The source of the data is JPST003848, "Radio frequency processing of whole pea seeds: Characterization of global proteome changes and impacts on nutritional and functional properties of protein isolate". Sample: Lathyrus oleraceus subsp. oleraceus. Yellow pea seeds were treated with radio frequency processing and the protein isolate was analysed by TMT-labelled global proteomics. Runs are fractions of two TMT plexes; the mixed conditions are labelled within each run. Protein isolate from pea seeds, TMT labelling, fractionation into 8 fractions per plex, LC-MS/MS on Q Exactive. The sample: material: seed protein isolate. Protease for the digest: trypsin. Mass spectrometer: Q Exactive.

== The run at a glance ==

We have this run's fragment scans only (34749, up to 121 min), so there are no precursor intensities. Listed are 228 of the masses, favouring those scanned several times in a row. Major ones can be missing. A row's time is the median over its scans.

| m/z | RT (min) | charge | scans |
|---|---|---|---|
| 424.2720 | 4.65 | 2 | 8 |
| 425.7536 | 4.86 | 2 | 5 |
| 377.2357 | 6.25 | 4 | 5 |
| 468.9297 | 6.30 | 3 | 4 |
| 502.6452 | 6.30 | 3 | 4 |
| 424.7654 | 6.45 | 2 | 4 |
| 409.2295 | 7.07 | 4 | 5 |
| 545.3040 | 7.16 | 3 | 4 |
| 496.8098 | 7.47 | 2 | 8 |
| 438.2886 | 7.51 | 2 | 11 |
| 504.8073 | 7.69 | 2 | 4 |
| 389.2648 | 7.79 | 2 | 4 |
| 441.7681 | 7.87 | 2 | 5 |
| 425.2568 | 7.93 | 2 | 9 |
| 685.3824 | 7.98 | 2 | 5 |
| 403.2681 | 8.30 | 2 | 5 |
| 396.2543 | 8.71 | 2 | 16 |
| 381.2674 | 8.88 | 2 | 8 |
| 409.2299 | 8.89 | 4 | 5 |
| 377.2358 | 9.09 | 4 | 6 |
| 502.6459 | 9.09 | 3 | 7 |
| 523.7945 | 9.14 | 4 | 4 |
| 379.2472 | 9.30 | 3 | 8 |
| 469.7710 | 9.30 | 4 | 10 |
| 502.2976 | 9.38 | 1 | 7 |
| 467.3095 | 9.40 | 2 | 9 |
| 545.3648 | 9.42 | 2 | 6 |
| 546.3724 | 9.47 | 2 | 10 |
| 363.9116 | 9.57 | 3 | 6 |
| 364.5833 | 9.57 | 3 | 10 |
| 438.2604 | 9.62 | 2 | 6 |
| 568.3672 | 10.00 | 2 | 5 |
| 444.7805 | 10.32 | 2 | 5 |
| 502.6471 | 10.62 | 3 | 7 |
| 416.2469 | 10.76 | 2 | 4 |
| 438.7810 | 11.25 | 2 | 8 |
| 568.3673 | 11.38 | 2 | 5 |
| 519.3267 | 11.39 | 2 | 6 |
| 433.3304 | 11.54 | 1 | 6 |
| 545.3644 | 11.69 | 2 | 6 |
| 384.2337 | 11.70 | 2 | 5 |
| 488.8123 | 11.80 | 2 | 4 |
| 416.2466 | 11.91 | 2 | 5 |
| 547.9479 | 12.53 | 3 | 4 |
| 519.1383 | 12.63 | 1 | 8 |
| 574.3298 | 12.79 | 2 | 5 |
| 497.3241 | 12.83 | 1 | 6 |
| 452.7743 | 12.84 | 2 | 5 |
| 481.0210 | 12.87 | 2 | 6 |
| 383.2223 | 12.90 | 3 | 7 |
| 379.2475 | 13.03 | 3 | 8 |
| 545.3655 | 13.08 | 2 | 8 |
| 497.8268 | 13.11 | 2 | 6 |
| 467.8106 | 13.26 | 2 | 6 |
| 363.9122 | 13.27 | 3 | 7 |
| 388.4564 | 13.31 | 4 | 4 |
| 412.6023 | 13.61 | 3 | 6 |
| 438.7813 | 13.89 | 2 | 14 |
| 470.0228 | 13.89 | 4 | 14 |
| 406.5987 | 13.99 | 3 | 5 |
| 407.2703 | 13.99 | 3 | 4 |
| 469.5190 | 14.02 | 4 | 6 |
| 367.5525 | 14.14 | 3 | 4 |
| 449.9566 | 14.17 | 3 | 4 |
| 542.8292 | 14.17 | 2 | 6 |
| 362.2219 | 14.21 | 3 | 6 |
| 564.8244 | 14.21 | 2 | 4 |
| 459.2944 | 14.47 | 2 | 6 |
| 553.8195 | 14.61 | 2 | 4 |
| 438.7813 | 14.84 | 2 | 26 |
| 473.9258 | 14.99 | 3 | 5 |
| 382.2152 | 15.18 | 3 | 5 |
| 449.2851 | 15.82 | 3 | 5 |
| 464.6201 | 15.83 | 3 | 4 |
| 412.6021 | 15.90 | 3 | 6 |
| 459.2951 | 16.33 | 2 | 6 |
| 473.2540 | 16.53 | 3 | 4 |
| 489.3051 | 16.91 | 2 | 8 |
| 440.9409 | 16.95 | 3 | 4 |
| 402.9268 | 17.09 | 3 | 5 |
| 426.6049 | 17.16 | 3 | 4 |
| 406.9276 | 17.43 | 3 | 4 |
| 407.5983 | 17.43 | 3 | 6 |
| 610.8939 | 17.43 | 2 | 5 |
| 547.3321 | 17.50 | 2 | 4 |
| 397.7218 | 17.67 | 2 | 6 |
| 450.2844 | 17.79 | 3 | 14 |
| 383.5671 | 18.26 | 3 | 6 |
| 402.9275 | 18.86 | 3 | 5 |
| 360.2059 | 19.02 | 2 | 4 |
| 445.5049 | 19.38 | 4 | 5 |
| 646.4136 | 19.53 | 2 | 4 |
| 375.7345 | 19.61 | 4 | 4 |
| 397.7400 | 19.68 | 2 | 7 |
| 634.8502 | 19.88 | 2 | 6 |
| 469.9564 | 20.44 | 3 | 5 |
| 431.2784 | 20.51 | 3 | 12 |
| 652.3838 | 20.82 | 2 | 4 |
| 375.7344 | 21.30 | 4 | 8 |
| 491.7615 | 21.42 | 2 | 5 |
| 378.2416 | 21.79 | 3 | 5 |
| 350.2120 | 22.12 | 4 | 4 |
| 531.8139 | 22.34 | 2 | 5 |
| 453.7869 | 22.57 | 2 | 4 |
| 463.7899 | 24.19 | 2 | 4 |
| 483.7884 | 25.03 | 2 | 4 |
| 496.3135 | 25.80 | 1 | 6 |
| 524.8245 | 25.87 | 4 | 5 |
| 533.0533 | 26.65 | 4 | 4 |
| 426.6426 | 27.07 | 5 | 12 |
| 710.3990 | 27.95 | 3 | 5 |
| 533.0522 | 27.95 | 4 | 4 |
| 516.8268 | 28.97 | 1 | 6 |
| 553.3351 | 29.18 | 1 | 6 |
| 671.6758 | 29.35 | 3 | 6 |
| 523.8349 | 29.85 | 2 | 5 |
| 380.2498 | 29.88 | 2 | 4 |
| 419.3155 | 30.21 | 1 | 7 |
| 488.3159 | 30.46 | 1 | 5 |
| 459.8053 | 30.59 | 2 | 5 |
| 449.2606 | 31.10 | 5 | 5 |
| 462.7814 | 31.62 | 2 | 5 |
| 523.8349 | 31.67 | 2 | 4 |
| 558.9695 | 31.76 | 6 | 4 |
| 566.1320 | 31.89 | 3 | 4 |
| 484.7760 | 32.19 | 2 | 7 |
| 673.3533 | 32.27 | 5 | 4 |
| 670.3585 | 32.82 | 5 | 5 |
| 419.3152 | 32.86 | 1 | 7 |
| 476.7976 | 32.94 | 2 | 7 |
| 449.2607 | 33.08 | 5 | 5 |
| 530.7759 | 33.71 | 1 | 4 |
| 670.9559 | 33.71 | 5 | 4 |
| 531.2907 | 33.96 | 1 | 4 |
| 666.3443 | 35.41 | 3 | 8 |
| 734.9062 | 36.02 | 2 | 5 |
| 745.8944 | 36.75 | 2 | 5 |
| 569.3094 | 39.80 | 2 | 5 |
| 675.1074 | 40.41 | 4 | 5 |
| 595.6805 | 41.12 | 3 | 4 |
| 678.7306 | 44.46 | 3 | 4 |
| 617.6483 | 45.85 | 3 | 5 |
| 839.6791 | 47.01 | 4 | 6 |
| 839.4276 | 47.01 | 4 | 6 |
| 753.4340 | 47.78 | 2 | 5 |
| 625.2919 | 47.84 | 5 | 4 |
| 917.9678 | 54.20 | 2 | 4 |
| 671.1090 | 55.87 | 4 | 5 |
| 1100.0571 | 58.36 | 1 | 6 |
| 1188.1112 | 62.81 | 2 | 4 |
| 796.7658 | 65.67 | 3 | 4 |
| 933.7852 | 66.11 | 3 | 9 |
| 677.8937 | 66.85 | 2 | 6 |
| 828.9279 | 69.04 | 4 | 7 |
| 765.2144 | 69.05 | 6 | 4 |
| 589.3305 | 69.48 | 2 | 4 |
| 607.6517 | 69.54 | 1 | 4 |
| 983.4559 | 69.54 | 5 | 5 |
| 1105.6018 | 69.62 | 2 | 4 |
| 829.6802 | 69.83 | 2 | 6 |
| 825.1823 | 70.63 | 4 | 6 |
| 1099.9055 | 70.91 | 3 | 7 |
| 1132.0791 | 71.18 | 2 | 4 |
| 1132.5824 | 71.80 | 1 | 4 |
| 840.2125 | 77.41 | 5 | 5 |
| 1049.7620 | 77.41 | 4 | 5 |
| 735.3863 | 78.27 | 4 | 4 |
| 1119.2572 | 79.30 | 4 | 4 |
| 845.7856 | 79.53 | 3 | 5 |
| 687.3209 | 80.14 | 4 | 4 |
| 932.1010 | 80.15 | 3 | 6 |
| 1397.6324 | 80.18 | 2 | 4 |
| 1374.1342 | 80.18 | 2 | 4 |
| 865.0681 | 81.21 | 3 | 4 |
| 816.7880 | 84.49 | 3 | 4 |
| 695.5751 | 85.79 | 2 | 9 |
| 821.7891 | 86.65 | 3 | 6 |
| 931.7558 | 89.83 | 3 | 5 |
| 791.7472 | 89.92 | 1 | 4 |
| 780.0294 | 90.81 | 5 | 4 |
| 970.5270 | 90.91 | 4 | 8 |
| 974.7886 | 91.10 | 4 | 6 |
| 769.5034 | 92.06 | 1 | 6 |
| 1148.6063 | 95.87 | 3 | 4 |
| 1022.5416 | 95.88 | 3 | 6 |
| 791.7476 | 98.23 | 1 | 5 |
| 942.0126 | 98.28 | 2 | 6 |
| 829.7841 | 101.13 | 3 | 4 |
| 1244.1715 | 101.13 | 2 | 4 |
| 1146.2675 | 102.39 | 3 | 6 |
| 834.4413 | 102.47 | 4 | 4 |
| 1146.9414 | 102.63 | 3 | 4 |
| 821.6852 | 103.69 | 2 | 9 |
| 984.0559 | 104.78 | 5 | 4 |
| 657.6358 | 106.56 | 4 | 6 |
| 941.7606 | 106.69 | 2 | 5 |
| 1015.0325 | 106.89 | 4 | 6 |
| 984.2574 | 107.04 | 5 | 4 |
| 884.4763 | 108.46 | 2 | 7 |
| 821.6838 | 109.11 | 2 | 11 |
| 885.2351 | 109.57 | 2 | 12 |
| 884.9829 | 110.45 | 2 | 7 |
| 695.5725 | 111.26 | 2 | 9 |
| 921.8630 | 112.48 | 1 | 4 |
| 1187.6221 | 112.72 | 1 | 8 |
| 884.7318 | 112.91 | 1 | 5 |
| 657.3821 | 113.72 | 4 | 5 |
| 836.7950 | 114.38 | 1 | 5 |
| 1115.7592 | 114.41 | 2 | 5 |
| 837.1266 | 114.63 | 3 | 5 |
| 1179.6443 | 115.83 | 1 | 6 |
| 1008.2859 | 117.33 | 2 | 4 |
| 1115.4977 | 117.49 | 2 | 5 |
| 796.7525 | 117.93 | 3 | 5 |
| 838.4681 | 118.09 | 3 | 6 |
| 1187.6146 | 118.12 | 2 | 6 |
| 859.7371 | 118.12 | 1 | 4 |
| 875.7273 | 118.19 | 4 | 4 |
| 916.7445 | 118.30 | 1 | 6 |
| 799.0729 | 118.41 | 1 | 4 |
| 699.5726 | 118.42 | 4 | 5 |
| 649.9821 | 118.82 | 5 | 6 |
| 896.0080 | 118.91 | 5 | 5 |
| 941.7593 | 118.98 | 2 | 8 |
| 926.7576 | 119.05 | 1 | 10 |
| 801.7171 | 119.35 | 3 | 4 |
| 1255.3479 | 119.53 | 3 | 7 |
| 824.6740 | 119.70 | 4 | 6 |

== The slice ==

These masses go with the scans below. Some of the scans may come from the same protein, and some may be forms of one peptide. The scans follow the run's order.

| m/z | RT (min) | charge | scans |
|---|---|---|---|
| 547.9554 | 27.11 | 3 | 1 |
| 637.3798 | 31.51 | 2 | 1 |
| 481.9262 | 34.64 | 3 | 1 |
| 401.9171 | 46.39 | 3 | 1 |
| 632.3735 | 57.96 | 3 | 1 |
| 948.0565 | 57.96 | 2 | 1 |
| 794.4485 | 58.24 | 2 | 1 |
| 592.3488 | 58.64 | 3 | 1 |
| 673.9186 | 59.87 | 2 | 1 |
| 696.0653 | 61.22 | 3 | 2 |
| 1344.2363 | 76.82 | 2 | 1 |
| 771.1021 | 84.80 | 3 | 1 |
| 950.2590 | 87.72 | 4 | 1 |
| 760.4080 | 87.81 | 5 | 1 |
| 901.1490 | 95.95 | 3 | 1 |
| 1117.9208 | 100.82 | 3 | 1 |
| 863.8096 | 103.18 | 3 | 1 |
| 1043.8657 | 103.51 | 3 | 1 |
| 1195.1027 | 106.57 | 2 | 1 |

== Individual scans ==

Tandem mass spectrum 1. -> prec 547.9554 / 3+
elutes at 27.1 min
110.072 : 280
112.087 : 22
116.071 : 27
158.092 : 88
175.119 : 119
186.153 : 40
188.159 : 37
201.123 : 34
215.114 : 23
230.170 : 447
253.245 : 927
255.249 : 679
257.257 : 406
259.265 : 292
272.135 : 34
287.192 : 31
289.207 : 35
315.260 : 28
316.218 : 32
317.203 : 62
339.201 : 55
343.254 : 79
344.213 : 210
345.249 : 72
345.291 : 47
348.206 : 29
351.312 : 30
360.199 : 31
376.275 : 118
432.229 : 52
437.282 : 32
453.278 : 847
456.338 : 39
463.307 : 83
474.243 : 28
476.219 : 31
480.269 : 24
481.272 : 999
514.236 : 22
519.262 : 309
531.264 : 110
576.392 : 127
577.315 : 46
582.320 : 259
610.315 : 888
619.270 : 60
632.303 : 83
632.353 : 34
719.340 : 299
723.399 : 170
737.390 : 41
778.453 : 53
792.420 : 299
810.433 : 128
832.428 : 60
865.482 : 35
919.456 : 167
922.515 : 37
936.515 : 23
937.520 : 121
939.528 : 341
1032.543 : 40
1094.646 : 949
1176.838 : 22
Explained peaks: 175.12 y1; 360.20 y4; 474.24 y5; 531.26 y6; 719.34 y8; 832.43 y9; 919.46 y10; 1032.54 y11; 287.19 b1; 344.21 b2; 481.27 b3; 610.32 b4; 723.40 b5; 810.43 b6; 158.09 y1-NH3; 215.11 y2-NH3; 272.14 y3-NH3; 514.24 y6-NH3; 792.42 b6-H2O; 316.22 a2; 453.28 a3; 582.32 a4; 201.12 int LS; 110.07 immonium H; 112.09 immonium R-NH3; 230.17 intact tag
Sequence: (+229.16)-GGHELSLSTGNAGGR
ID confidence: 99%

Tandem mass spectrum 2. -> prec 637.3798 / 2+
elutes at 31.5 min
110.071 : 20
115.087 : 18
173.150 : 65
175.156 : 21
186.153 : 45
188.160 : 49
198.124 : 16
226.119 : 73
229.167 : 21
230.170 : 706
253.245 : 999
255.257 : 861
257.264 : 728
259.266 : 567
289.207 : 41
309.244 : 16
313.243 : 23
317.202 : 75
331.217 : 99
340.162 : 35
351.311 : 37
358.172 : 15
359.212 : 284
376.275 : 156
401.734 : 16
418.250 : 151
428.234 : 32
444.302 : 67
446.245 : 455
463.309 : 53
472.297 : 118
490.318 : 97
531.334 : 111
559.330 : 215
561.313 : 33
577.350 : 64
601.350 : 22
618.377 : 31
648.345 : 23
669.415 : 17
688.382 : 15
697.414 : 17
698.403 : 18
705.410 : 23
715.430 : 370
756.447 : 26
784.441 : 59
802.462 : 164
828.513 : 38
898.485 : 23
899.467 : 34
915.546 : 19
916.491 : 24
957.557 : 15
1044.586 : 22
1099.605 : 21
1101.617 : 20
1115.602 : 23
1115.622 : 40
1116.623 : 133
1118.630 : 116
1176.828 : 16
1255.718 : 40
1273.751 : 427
Explained peaks: 376.28 y1; 490.32 y2; 618.38 y3; 715.43 y4; 828.51 y5; 957.56 y6; 317.20 b1; 446.25 b2; 559.33 b3; 784.44 b5; 898.49 b6; 601.35 y3-NH3; 697.41 y4-H2O; 698.40 y4-NH3; 428.23 b2-H2O; 289.21 a1; 418.25 a2; 531.33 a3; 756.45 a5; 1273.75 prec; 340.16 int PQN; 230.17 intact tag
Sequence: (+229.16)-SELPQNK(+229.16)
ID confidence: 90%

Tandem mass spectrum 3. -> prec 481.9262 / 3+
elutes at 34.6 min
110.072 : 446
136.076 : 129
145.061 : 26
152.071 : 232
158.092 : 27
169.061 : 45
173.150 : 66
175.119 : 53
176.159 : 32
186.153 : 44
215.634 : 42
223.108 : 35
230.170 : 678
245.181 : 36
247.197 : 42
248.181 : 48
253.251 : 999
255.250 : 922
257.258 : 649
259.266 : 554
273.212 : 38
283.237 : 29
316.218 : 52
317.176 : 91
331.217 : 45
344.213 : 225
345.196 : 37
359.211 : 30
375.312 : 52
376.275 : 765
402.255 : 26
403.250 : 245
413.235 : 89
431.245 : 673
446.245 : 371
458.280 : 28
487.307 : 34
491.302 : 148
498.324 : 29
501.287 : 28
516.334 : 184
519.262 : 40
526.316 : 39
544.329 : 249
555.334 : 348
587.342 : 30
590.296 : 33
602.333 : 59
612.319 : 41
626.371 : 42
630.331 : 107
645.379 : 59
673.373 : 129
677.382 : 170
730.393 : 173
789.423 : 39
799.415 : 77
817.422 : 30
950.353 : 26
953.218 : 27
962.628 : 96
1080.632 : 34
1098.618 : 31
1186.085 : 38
Explained peaks: 376.28 y1; 491.30 y2; 677.38 y3; 331.22 b1; 446.25 b2; 630.33 b4; 612.32 b4-H2O; 602.33 a4; 110.07 immonium H; 230.17 intact tag
Sequence: (+229.16)-TDPSHWDK(+229.16)
ID confidence: 90%

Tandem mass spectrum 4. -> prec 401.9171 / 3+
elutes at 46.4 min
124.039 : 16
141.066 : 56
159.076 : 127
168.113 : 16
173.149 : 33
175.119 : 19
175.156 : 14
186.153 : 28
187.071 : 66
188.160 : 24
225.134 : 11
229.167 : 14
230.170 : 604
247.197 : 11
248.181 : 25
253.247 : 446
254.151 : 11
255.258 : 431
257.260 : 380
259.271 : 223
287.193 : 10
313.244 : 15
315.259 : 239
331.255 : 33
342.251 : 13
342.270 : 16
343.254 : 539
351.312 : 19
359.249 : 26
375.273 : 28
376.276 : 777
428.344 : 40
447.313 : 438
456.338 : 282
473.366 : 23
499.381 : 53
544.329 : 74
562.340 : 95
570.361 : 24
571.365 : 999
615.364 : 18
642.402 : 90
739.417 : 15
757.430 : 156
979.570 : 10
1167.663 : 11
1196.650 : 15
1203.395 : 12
Explained peaks: 376.28 y1; 447.31 y2; 562.34 y3; 343.25 b1; 456.34 b2; 571.37 b3; 642.40 b4; 757.43 b5; 359.25 y1-NH3; 544.33 y3-H2O; 615.36 y4-H2O; 739.42 b5-H2O; 315.26 a1; 428.34 a2; 159.08 int DA-CO; 187.07 int DA; 230.17 intact tag
Sequence: (+229.16)-LLDADAK(+229.16)
ID confidence: 98%

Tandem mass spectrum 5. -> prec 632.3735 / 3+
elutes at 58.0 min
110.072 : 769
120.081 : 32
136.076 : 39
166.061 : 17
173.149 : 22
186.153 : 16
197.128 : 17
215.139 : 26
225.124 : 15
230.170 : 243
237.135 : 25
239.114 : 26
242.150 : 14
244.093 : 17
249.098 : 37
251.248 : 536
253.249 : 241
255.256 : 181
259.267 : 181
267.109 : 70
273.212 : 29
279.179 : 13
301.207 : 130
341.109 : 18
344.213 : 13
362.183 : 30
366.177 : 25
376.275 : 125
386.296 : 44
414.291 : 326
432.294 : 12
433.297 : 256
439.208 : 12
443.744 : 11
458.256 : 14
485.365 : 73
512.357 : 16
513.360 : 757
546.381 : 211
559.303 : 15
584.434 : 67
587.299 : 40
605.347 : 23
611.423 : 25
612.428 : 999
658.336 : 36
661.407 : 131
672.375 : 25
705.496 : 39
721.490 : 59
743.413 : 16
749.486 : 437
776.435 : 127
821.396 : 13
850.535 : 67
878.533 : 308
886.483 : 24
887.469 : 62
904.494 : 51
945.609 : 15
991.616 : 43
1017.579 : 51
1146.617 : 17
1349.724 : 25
Explained peaks: 376.28 y1; 433.30 y2; 546.38 y3; 661.41 y4; 776.44 y5; 904.49 y6; 1017.58 y7; 1146.62 y8; 301.21 b1; 414.29 b2; 513.36 b3; 612.43 b4; 749.49 b5; 878.53 b6; 991.62 b7; 1349.72 b10; 886.48 y6-H2O; 887.47 y6-NH3; 443.74 y6-H2O^2; 273.21 a1; 386.30 a2; 485.37 a3; 584.43 a4; 721.49 a5; 850.54 a6; 237.14 int VH; 239.11 int HE-CO; 242.15 int LQ; 244.09 int QD; 249.10 int HE-H2O; 267.11 int HE; 366.18 int VHE; 110.07 immonium H; 230.17 intact tag
Sequence: (+229.16)-ALVVHELQDDLGK(+229.16)
ID confidence: 99%

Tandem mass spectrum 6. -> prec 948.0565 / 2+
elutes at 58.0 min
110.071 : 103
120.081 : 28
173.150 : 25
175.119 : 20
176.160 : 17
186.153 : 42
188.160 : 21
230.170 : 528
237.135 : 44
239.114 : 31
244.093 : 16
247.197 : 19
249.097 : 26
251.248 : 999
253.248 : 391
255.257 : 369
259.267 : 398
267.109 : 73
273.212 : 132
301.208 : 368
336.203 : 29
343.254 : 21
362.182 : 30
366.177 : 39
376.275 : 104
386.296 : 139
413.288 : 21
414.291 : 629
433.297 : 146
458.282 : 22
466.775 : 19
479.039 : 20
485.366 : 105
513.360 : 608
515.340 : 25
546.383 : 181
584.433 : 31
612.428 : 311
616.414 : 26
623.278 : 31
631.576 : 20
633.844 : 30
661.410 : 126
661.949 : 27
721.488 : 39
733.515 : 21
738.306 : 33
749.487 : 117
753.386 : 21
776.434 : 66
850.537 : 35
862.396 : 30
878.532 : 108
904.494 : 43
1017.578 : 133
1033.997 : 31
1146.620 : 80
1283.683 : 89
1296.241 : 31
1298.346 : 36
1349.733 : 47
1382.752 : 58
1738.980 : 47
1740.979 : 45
The same neutral mass as scan 5, at another charge and at about the same time. Shared peaks include scan 5's y1, y2, y3, y4, y5, y6, y7 and y8.
Explained peaks: 376.28 y1; 433.30 y2; 546.38 y3; 661.41 y4; 776.43 y5; 904.49 y6; 1017.58 y7; 1146.62 y8; 1283.68 y9; 1382.75 y10; 301.21 b1; 414.29 b2; 513.36 b3; 612.43 b4; 749.49 b5; 878.53 b6; 1349.73 b10; 273.21 a1; 386.30 a2; 485.37 a3; 584.43 a4; 721.49 a5; 850.54 a6; 237.14 int VH; 239.11 int HE-CO; 244.09 int QD; 249.10 int HE-H2O; 267.11 int HE; 336.20 int VVH; 366.18 int VHE; 110.07 immonium H; 230.17 intact tag
Sequence: (+229.16)-ALVVHELQDDLGK(+229.16)
ID confidence: 99%

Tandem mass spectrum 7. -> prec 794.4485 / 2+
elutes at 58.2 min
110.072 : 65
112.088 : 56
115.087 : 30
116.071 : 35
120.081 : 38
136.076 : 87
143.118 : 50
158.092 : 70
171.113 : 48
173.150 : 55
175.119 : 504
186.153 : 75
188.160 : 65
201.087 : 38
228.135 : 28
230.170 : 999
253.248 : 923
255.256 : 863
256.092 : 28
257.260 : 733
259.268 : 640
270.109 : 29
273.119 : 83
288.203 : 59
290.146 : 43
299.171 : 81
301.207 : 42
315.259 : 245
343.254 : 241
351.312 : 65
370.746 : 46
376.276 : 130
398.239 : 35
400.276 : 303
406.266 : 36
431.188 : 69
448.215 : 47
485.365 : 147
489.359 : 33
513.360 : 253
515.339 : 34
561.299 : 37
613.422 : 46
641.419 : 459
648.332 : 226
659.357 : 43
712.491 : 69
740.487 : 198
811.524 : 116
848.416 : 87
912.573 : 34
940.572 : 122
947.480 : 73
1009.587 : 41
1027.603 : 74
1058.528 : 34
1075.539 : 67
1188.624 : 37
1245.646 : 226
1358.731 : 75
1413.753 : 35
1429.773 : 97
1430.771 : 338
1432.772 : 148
Explained peaks: 175.12 y1; 290.15 y2; 448.22 y4; 561.30 y5; 648.33 y6; 848.42 y8; 947.48 y9; 1075.54 y10; 1188.62 y11; 1245.65 y12; 343.25 b1; 400.28 b2; 513.36 b3; 641.42 b4; 740.49 b5; 811.52 b6; 940.57 b7; 1027.60 b8; 158.09 y1-NH3; 273.12 y2-NH3; 431.19 y4-NH3; 1009.59 b8-H2O; 315.26 a1; 485.37 a3; 613.42 a4; 712.49 a5; 912.57 a7; 299.17 int GIQ; 398.24 int GIQV; 112.09 immonium R-NH3; 230.17 intact tag
Sequence: (+229.16)-LGIQVAESIGTDR
ID confidence: 99%

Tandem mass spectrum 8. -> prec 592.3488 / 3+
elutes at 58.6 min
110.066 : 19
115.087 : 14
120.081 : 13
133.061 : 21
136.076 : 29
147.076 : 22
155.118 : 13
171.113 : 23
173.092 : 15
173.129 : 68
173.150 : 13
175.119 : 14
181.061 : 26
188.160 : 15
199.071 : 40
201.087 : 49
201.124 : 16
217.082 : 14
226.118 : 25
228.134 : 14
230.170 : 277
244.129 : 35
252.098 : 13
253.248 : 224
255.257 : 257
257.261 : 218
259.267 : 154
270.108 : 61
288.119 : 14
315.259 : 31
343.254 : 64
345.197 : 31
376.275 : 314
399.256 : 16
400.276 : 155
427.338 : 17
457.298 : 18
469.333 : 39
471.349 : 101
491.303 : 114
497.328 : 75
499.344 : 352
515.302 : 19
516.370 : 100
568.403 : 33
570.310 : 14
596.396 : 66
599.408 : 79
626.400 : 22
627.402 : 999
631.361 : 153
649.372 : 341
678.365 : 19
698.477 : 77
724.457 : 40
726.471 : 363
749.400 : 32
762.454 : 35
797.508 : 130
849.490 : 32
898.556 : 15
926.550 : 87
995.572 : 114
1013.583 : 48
Explained peaks: 376.28 y1; 491.30 y2; 649.37 y4; 762.45 y5; 849.49 y6; 343.25 b1; 400.28 b2; 499.34 b3; 627.40 b4; 726.47 b5; 797.51 b6; 926.55 b7; 1013.58 b8; 631.36 y4-H2O; 995.57 b8-H2O; 315.26 a1; 471.35 a3; 599.41 a4; 698.48 a5; 898.56 a7; 171.11 int VA; 173.09 int AE-CO; 173.13 int SI-CO; 199.07 int ES-H2O; 201.09 int AE; 201.12 int SI; 217.08 int ES; 228.13 int VQ; 270.11 int AES-H2O; 288.12 int AES; 230.17 intact tag
Sequence: (+229.16)-LGVQVAESIGTDK(+229.16)
ID confidence: 99%

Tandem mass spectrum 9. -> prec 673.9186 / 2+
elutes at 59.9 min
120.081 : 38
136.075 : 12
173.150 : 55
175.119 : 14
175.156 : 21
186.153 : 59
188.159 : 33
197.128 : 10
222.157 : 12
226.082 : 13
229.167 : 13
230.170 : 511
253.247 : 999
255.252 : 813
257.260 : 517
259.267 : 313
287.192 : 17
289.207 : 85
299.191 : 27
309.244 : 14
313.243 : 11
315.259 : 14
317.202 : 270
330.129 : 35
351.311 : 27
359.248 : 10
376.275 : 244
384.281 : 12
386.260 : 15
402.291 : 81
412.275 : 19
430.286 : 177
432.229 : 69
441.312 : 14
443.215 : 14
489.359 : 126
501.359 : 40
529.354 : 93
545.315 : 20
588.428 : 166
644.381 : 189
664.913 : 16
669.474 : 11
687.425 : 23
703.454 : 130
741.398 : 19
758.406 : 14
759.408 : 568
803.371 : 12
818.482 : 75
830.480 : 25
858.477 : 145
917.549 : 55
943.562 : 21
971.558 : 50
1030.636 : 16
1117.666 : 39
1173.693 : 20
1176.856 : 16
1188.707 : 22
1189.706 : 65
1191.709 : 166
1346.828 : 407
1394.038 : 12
Explained peaks: 376.28 y1; 489.36 y2; 588.43 y3; 703.45 y4; 818.48 y5; 917.55 y6; 1030.64 y7; 317.20 b1; 430.29 b2; 529.35 b3; 644.38 b4; 759.41 b5; 858.48 b6; 971.56 b7; 359.25 y1-NH3; 412.28 b2-H2O; 741.40 b5-H2O; 289.21 a1; 402.29 a2; 501.36 a3; 830.48 a6; 943.56 a7; 664.91 prec-H2O^2; 1346.83 prec; 330.13 int VDD; 443.22 int LVDD; 230.17 intact tag
Sequence: (+229.16)-SLVDDVLK(+229.16)
ID confidence: 95%

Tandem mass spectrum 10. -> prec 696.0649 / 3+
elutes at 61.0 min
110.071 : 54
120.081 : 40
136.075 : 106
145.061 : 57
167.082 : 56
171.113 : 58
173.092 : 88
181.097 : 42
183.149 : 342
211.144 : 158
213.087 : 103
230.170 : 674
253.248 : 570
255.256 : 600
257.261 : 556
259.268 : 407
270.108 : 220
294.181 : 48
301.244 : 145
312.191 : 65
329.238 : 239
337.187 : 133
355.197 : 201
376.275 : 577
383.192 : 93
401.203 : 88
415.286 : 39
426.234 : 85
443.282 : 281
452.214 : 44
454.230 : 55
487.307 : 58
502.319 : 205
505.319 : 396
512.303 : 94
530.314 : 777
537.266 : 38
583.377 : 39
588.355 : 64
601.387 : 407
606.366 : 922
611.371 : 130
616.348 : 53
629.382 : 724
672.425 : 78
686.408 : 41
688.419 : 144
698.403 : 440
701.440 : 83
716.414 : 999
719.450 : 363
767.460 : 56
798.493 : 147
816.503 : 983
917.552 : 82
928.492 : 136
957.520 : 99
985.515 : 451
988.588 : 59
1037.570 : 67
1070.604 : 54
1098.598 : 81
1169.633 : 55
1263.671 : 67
Explained peaks: 376.28 y1; 505.32 y2; 606.37 y3; 719.45 y4; 816.50 y5; 917.55 y6; 988.59 y7; 329.24 b1; 443.28 b2; 530.31 b3; 629.38 b4; 716.41 b5; 928.49 b7; 985.52 b8; 1098.60 b9; 1169.63 b10; 487.31 y2-H2O; 588.36 y3-H2O; 701.44 y4-H2O; 798.49 y5-H2O; 512.30 b3-H2O; 611.37 b4-H2O; 698.40 b5-H2O; 301.24 a1; 415.29 a2; 502.32 a3; 601.39 a4; 688.42 a5; 957.52 a8; 1070.60 a9; 171.11 int GL; 173.09 int AT; 183.15 int PL-CO; 211.14 int PL; 213.09 int PN(+0.98); 270.11 int PN(+0.98)G; 294.18 int TPL-H2O; 312.19 int TPL; 383.19 int PN(+0.98)GL; 454.23 int PN(+0.98)GLA; 230.17 intact tag
Sequence: (+229.16)-VNSVSPN(+0.98)GLATPLTEK(+229.16)
ID confidence: 98%

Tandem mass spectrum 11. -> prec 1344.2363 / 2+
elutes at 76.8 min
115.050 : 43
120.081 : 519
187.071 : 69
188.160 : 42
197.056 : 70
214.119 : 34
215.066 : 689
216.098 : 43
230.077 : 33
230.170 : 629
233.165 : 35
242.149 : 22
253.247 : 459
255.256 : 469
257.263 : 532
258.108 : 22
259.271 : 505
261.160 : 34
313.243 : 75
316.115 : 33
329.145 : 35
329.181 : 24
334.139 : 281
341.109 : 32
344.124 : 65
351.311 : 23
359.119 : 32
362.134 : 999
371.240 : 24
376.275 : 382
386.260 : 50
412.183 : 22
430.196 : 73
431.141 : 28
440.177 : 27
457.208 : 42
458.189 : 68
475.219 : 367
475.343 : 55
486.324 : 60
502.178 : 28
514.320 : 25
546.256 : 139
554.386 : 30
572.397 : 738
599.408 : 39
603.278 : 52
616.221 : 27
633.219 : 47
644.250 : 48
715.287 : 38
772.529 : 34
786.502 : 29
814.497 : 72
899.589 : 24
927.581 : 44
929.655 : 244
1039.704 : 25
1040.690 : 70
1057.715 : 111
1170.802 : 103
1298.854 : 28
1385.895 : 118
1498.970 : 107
Explained peaks: none made
Sequence: none found

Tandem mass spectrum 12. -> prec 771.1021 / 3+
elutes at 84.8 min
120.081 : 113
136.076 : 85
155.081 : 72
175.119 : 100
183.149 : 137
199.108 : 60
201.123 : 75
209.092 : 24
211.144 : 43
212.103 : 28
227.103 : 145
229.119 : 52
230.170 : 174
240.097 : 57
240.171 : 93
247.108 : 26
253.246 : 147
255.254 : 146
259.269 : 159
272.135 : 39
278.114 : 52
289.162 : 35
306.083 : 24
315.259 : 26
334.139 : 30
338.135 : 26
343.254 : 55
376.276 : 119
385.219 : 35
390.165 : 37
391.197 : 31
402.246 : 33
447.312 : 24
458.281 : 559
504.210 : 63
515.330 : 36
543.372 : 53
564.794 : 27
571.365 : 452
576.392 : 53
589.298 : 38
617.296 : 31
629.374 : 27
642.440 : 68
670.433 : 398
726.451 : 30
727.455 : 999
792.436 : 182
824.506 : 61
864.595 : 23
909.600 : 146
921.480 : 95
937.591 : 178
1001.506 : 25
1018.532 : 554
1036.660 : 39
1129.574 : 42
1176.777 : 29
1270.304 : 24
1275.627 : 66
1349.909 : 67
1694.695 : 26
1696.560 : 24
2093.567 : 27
Explained peaks: 175.12 y1; 289.16 y2; 402.25 y3; 515.33 y4; 629.37 y5; 792.44 y6; 921.48 y7; 1018.53 y8; 1275.63 y10; 343.25 b1; 458.28 b2; 571.37 b3; 670.43 b4; 727.46 b5; 824.51 b6; 937.59 b7; 1036.66 b8; 272.14 y2-NH3; 385.22 y3-NH3; 1001.51 y8-NH3; 1129.57 y9-NH3; 564.79 y9-H2O^2; 315.26 a1; 543.37 a3; 642.44 a4; 909.60 a7; 155.08 int GP; 183.15 int PI-CO; 199.11 int PE-CO; 201.12 int DL-CO; 209.09 int PE-H2O; 211.14 int PI; 227.10 int PE; 229.12 int DL; 278.11 int YN; 390.17 int PEY; 391.20 int YNL; 504.21 int PEYN; 617.30 int PEYNL; 136.08 immonium Y; 230.17 intact tag
Sequence: (+229.16)-LDLVGPIVEQPEYNLLNR
ID confidence: 99%

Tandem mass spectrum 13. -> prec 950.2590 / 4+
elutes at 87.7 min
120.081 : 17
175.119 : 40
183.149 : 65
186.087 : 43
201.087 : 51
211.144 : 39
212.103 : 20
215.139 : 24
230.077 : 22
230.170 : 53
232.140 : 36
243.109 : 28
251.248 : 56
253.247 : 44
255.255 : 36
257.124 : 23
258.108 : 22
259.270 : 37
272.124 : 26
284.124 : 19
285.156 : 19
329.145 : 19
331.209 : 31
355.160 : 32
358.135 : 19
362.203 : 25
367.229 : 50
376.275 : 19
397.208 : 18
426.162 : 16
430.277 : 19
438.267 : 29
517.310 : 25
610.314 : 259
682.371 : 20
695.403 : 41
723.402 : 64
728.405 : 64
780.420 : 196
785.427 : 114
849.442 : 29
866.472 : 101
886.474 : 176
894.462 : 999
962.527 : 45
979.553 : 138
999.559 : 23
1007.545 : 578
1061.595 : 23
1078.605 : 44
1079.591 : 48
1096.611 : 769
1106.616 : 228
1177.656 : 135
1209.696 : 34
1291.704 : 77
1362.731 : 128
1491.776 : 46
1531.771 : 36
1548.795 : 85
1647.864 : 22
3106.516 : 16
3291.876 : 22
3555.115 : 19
Explained peaks: 175.12 y1; 232.14 y2; 331.21 y3; 430.28 y4; 517.31 y5; 728.41 y7; 785.43 y8; 886.47 y9; 999.56 y10; 1096.61 y11; 1209.70 y12; 367.23 b1; 438.27 b2; 610.31 b4; 723.40 b5; 362.20 b5^2; 780.42 b6; 894.46 b7; 1007.55 b8; 1106.62 b9; 1177.66 b10; 1291.70 b11; 1362.73 b12; 1491.78 b13; 1548.80 b14; 1647.86 b15; 1078.61 y11-H2O; 1079.59 y11-NH3; 1531.77 b14-NH3; 695.40 a5; 866.47 a7; 979.55 a8; 183.15 int IP-CO; 186.09 int AN; 201.09 int AE; 211.14 int IP; 212.10 int PN; 215.14 int TI; 230.08 int DN; 243.11 int NQ; 257.12 int ANA; 258.11 int AEG; 272.12 int AEA; 285.16 int LGN; 329.15 int VDN; 358.14 int DNQ; 230.17 intact tag
Sequence: (+229.16)-HAGDLGNIVANAEGVAEATIVDNQIPLTGPNSVVGR
ID confidence: 99%

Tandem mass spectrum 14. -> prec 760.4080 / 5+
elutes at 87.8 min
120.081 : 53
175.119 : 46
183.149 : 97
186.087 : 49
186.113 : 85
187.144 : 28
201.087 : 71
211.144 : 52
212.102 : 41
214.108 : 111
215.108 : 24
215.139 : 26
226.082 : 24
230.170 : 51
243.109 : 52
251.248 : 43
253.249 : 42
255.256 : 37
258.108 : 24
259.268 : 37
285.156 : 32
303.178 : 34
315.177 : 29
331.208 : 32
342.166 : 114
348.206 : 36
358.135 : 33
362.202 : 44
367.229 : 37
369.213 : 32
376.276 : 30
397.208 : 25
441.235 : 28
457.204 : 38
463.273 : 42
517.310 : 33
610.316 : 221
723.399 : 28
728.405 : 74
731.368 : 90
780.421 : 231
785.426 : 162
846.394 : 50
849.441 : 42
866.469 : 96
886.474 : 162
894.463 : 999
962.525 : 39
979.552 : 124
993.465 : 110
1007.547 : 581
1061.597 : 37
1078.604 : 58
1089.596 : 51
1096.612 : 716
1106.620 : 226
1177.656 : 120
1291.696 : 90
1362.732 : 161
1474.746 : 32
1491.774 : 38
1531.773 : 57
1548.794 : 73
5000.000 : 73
Same neutral mass as scan 13, at another charge and at about the same time. Shared peaks include scan 13's b14, y1, y3, y5, y7, y8, y9 and y11.
Explained peaks: 175.12 y1; 331.21 y3; 517.31 y5; 728.41 y7; 785.43 y8; 886.47 y9; 1096.61 y11; 367.23 b1; 610.32 b4; 723.40 b5; 362.20 b5^2; 780.42 b6; 894.46 b7; 1007.55 b8; 1106.62 b9; 1177.66 b10; 1291.70 b11; 1362.73 b12; 1491.77 b13; 1548.79 b14; 1078.60 y11-H2O; 1089.60 b9-NH3; 1474.75 b13-NH3; 1531.77 b14-NH3; 866.47 a7; 979.55 a8; 183.15 int IP-CO; 186.09 int AN; 187.14 int TI-CO; 201.09 int AE; 211.14 int IP; 212.10 int PN; 215.14 int TI; 243.11 int NQ; 258.11 int AEG; 285.16 int LGN; 358.14 int DNQ; 369.21 int PLTG; 457.20 int VDNQ; 230.17 intact tag
Sequence: (+229.16)-HAGDLGNIVANAEGVAEATIVDNQIPLTGPNSVVGR
ID confidence: 99%

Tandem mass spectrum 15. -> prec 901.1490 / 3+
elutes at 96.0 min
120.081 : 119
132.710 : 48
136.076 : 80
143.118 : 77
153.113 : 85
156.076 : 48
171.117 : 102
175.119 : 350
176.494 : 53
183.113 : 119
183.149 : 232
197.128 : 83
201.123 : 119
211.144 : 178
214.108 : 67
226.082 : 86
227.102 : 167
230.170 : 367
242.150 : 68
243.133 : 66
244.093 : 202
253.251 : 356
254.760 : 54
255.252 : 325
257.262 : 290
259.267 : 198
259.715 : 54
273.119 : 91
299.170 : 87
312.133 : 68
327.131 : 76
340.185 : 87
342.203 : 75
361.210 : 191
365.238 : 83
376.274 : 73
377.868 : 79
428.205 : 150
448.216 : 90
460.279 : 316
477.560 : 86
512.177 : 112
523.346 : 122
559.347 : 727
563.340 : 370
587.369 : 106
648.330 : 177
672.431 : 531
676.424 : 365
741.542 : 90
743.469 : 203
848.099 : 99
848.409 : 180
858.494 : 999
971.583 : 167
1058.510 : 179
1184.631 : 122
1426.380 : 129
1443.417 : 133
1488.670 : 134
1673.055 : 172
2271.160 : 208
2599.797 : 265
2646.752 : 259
Relative to scan 7, this peptide measures about 1113.54 Da heavier. Shared peaks include that scan's y1, y4, y6 and y8.
Explained peaks: 175.12 y1; 448.22 y4; 648.33 y6; 848.41 y8; 361.21 b1; 460.28 b2; 559.35 b3; 672.43 b4; 743.47 b5; 858.49 b6; 971.58 b7; 273.12 y2-NH3; 1058.51 y10-NH3; 299.17 int GIQ; 230.17 intact tag
Sequence: (+229.16)-MVVIADIQDELGIQVAESIGTDR
ID confidence: 99%

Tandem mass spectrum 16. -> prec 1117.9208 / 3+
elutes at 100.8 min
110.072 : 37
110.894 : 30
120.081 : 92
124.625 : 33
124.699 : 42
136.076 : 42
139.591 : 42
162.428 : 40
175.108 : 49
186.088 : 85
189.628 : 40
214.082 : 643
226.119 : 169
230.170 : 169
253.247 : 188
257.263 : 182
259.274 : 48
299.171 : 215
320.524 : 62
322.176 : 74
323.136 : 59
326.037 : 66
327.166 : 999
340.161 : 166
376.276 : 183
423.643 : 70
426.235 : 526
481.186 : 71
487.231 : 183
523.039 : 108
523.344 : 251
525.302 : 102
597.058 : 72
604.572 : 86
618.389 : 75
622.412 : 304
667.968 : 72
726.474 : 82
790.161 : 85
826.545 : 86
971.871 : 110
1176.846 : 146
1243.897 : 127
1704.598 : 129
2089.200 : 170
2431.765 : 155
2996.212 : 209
Explained peaks: none made
Sequence: no confident match

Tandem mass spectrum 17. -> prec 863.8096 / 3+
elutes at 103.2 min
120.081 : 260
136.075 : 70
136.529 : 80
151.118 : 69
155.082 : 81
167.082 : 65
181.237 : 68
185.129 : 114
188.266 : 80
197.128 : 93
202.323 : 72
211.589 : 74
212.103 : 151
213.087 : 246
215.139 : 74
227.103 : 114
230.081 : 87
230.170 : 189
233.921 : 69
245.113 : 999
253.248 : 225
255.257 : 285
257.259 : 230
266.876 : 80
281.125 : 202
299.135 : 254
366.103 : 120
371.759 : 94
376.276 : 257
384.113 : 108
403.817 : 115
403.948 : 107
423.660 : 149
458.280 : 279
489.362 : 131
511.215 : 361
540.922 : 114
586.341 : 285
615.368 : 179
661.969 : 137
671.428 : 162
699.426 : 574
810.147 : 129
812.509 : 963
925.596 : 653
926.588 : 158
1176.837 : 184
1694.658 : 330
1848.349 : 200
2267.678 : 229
Explained peaks: 245.11 y2; 458.28 b2; 586.34 b3; 699.43 b4; 812.51 b5; 925.60 b6; 227.10 y2-H2O; 671.43 a4; 212.10 int PGG; 299.14 int PGGS; 511.22 int PGGSPD; 230.17 intact tag
Sequence: (+229.16)-LDQILLNGNNIAILVPGGSPDPE at M+1
ID confidence: 70%
Also possible: (+229.16)-LDQILLN(+0.98)GNNIAILVPGGSPDPE (10%)
The extra dalton could be deamidation or an isotope peak.

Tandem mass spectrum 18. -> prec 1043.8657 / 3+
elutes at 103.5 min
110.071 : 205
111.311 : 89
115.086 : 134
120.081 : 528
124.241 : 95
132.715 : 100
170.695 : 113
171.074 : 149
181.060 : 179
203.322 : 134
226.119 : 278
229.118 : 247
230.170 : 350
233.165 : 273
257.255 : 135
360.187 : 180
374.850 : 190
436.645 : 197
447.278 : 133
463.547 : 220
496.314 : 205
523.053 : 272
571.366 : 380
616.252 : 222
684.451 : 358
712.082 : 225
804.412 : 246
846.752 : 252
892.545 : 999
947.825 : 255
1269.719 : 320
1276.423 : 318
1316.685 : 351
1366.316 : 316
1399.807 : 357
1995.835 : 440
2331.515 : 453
Explained peaks: none made
Sequence: unidentified

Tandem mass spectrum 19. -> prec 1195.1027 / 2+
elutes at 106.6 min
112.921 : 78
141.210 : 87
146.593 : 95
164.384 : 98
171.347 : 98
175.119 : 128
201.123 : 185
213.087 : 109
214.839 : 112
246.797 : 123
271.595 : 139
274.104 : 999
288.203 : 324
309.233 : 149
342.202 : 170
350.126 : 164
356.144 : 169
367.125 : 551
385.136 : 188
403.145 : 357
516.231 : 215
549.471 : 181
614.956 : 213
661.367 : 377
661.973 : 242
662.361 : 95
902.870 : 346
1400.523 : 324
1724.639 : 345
Explained peaks: 175.12 y1; 288.20 y2; 661.37 y5; 403.15 b4; 516.23 b5; 213.09 b2-H2O; 385.14 b4-H2O; 274.10 int TGD; 342.20 int DLL; 356.14 int PEE
Sequence: (+42.01)-STGDLLDIQPEELQFPFELR
ID confidence: 90%

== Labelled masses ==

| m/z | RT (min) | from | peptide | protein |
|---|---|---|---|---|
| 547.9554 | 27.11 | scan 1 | (+229.16)-GGHELSLSTGNAGGR | SODCP |
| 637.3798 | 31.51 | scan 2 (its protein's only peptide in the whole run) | (+229.16)-SELPQNK(+229.16) | Thioredoxin-like protein Clot (A0A9D4WYL1) (rests on one peptide) |
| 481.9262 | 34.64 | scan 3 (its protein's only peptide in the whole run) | (+229.16)-TDPSHWDK(+229.16) | Sus1 (rests on one peptide) |
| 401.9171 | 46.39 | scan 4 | (+229.16)-LLDADAK(+229.16) | sadA |
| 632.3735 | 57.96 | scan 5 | (+229.16)-ALVVHELQDDLGK(+229.16) | SODCP |
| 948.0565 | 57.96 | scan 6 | (+229.16)-ALVVHELQDDLGK(+229.16) | SODCP |
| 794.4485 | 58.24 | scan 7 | (+229.16)-LGIQVAESIGTDR | sadA |
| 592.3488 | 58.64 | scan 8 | (+229.16)-LGVQVAESIGTDK(+229.16) | a variant or close relative of sadA |
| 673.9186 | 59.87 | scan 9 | (+229.16)-SLVDDVLK(+229.16) | Probable voltage-gated potassium channel subunit beta (A0A9D4W4P0) |
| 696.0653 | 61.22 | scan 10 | (+229.16)-VNSVSPN(+0.98)GLATPLTEK(+229.16) | sadA |
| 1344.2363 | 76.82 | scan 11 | no label | - |
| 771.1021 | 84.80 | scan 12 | (+229.16)-LDLVGPIVEQPEYNLLNR | Probable voltage-gated potassium channel subunit beta (A0A9D4W4P0) |
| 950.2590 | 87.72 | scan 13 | (+229.16)-HAGDLGNIVANAEGVAEATIVDNQIPLTGPNSVVGR | SODCP |
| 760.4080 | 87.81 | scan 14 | (+229.16)-HAGDLGNIVANAEGVAEATIVDNQIPLTGPNSVVGR | SODCP |
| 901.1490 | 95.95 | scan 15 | (+229.16)-MVVIADIQDELGIQVAESIGTDR | sadA |
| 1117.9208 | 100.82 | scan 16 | no label | - |
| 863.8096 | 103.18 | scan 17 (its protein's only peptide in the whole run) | (+229.16)-LDQILLNGNNIAILVPGGSPDPE at M+1 (uncertain) | LSM5, if the peptide is right (rests on one peptide) |
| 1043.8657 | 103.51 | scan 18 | no label | - |
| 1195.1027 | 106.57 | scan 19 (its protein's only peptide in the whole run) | (+42.01)-STGDLLDIQPEELQFPFELR | Vesicle-associated protein 1-2 (A0A9D5B032) (rests on one peptide) |

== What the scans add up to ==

- Scans 1, 5, 6, 13 and 14: 3 peptides of Superoxide dismutase [Cu-Zn], chloroplastic (SODCP, P11964). These scans cover residues 128-191 of its 202 residues.
- Scans 4, 7, 8, 10 and 15: 5 peptides of Short-chain alcohol dehydrogenase A (sadA, Q76KV8) or of its close relatives.
- Scans 9 and 12: 2 peptides of Probable voltage-gated potassium channel subunit beta (KIW84_061311, A0A9D4W4P0). These scans cover residues 169-186 and 242-249 of its 328 residues.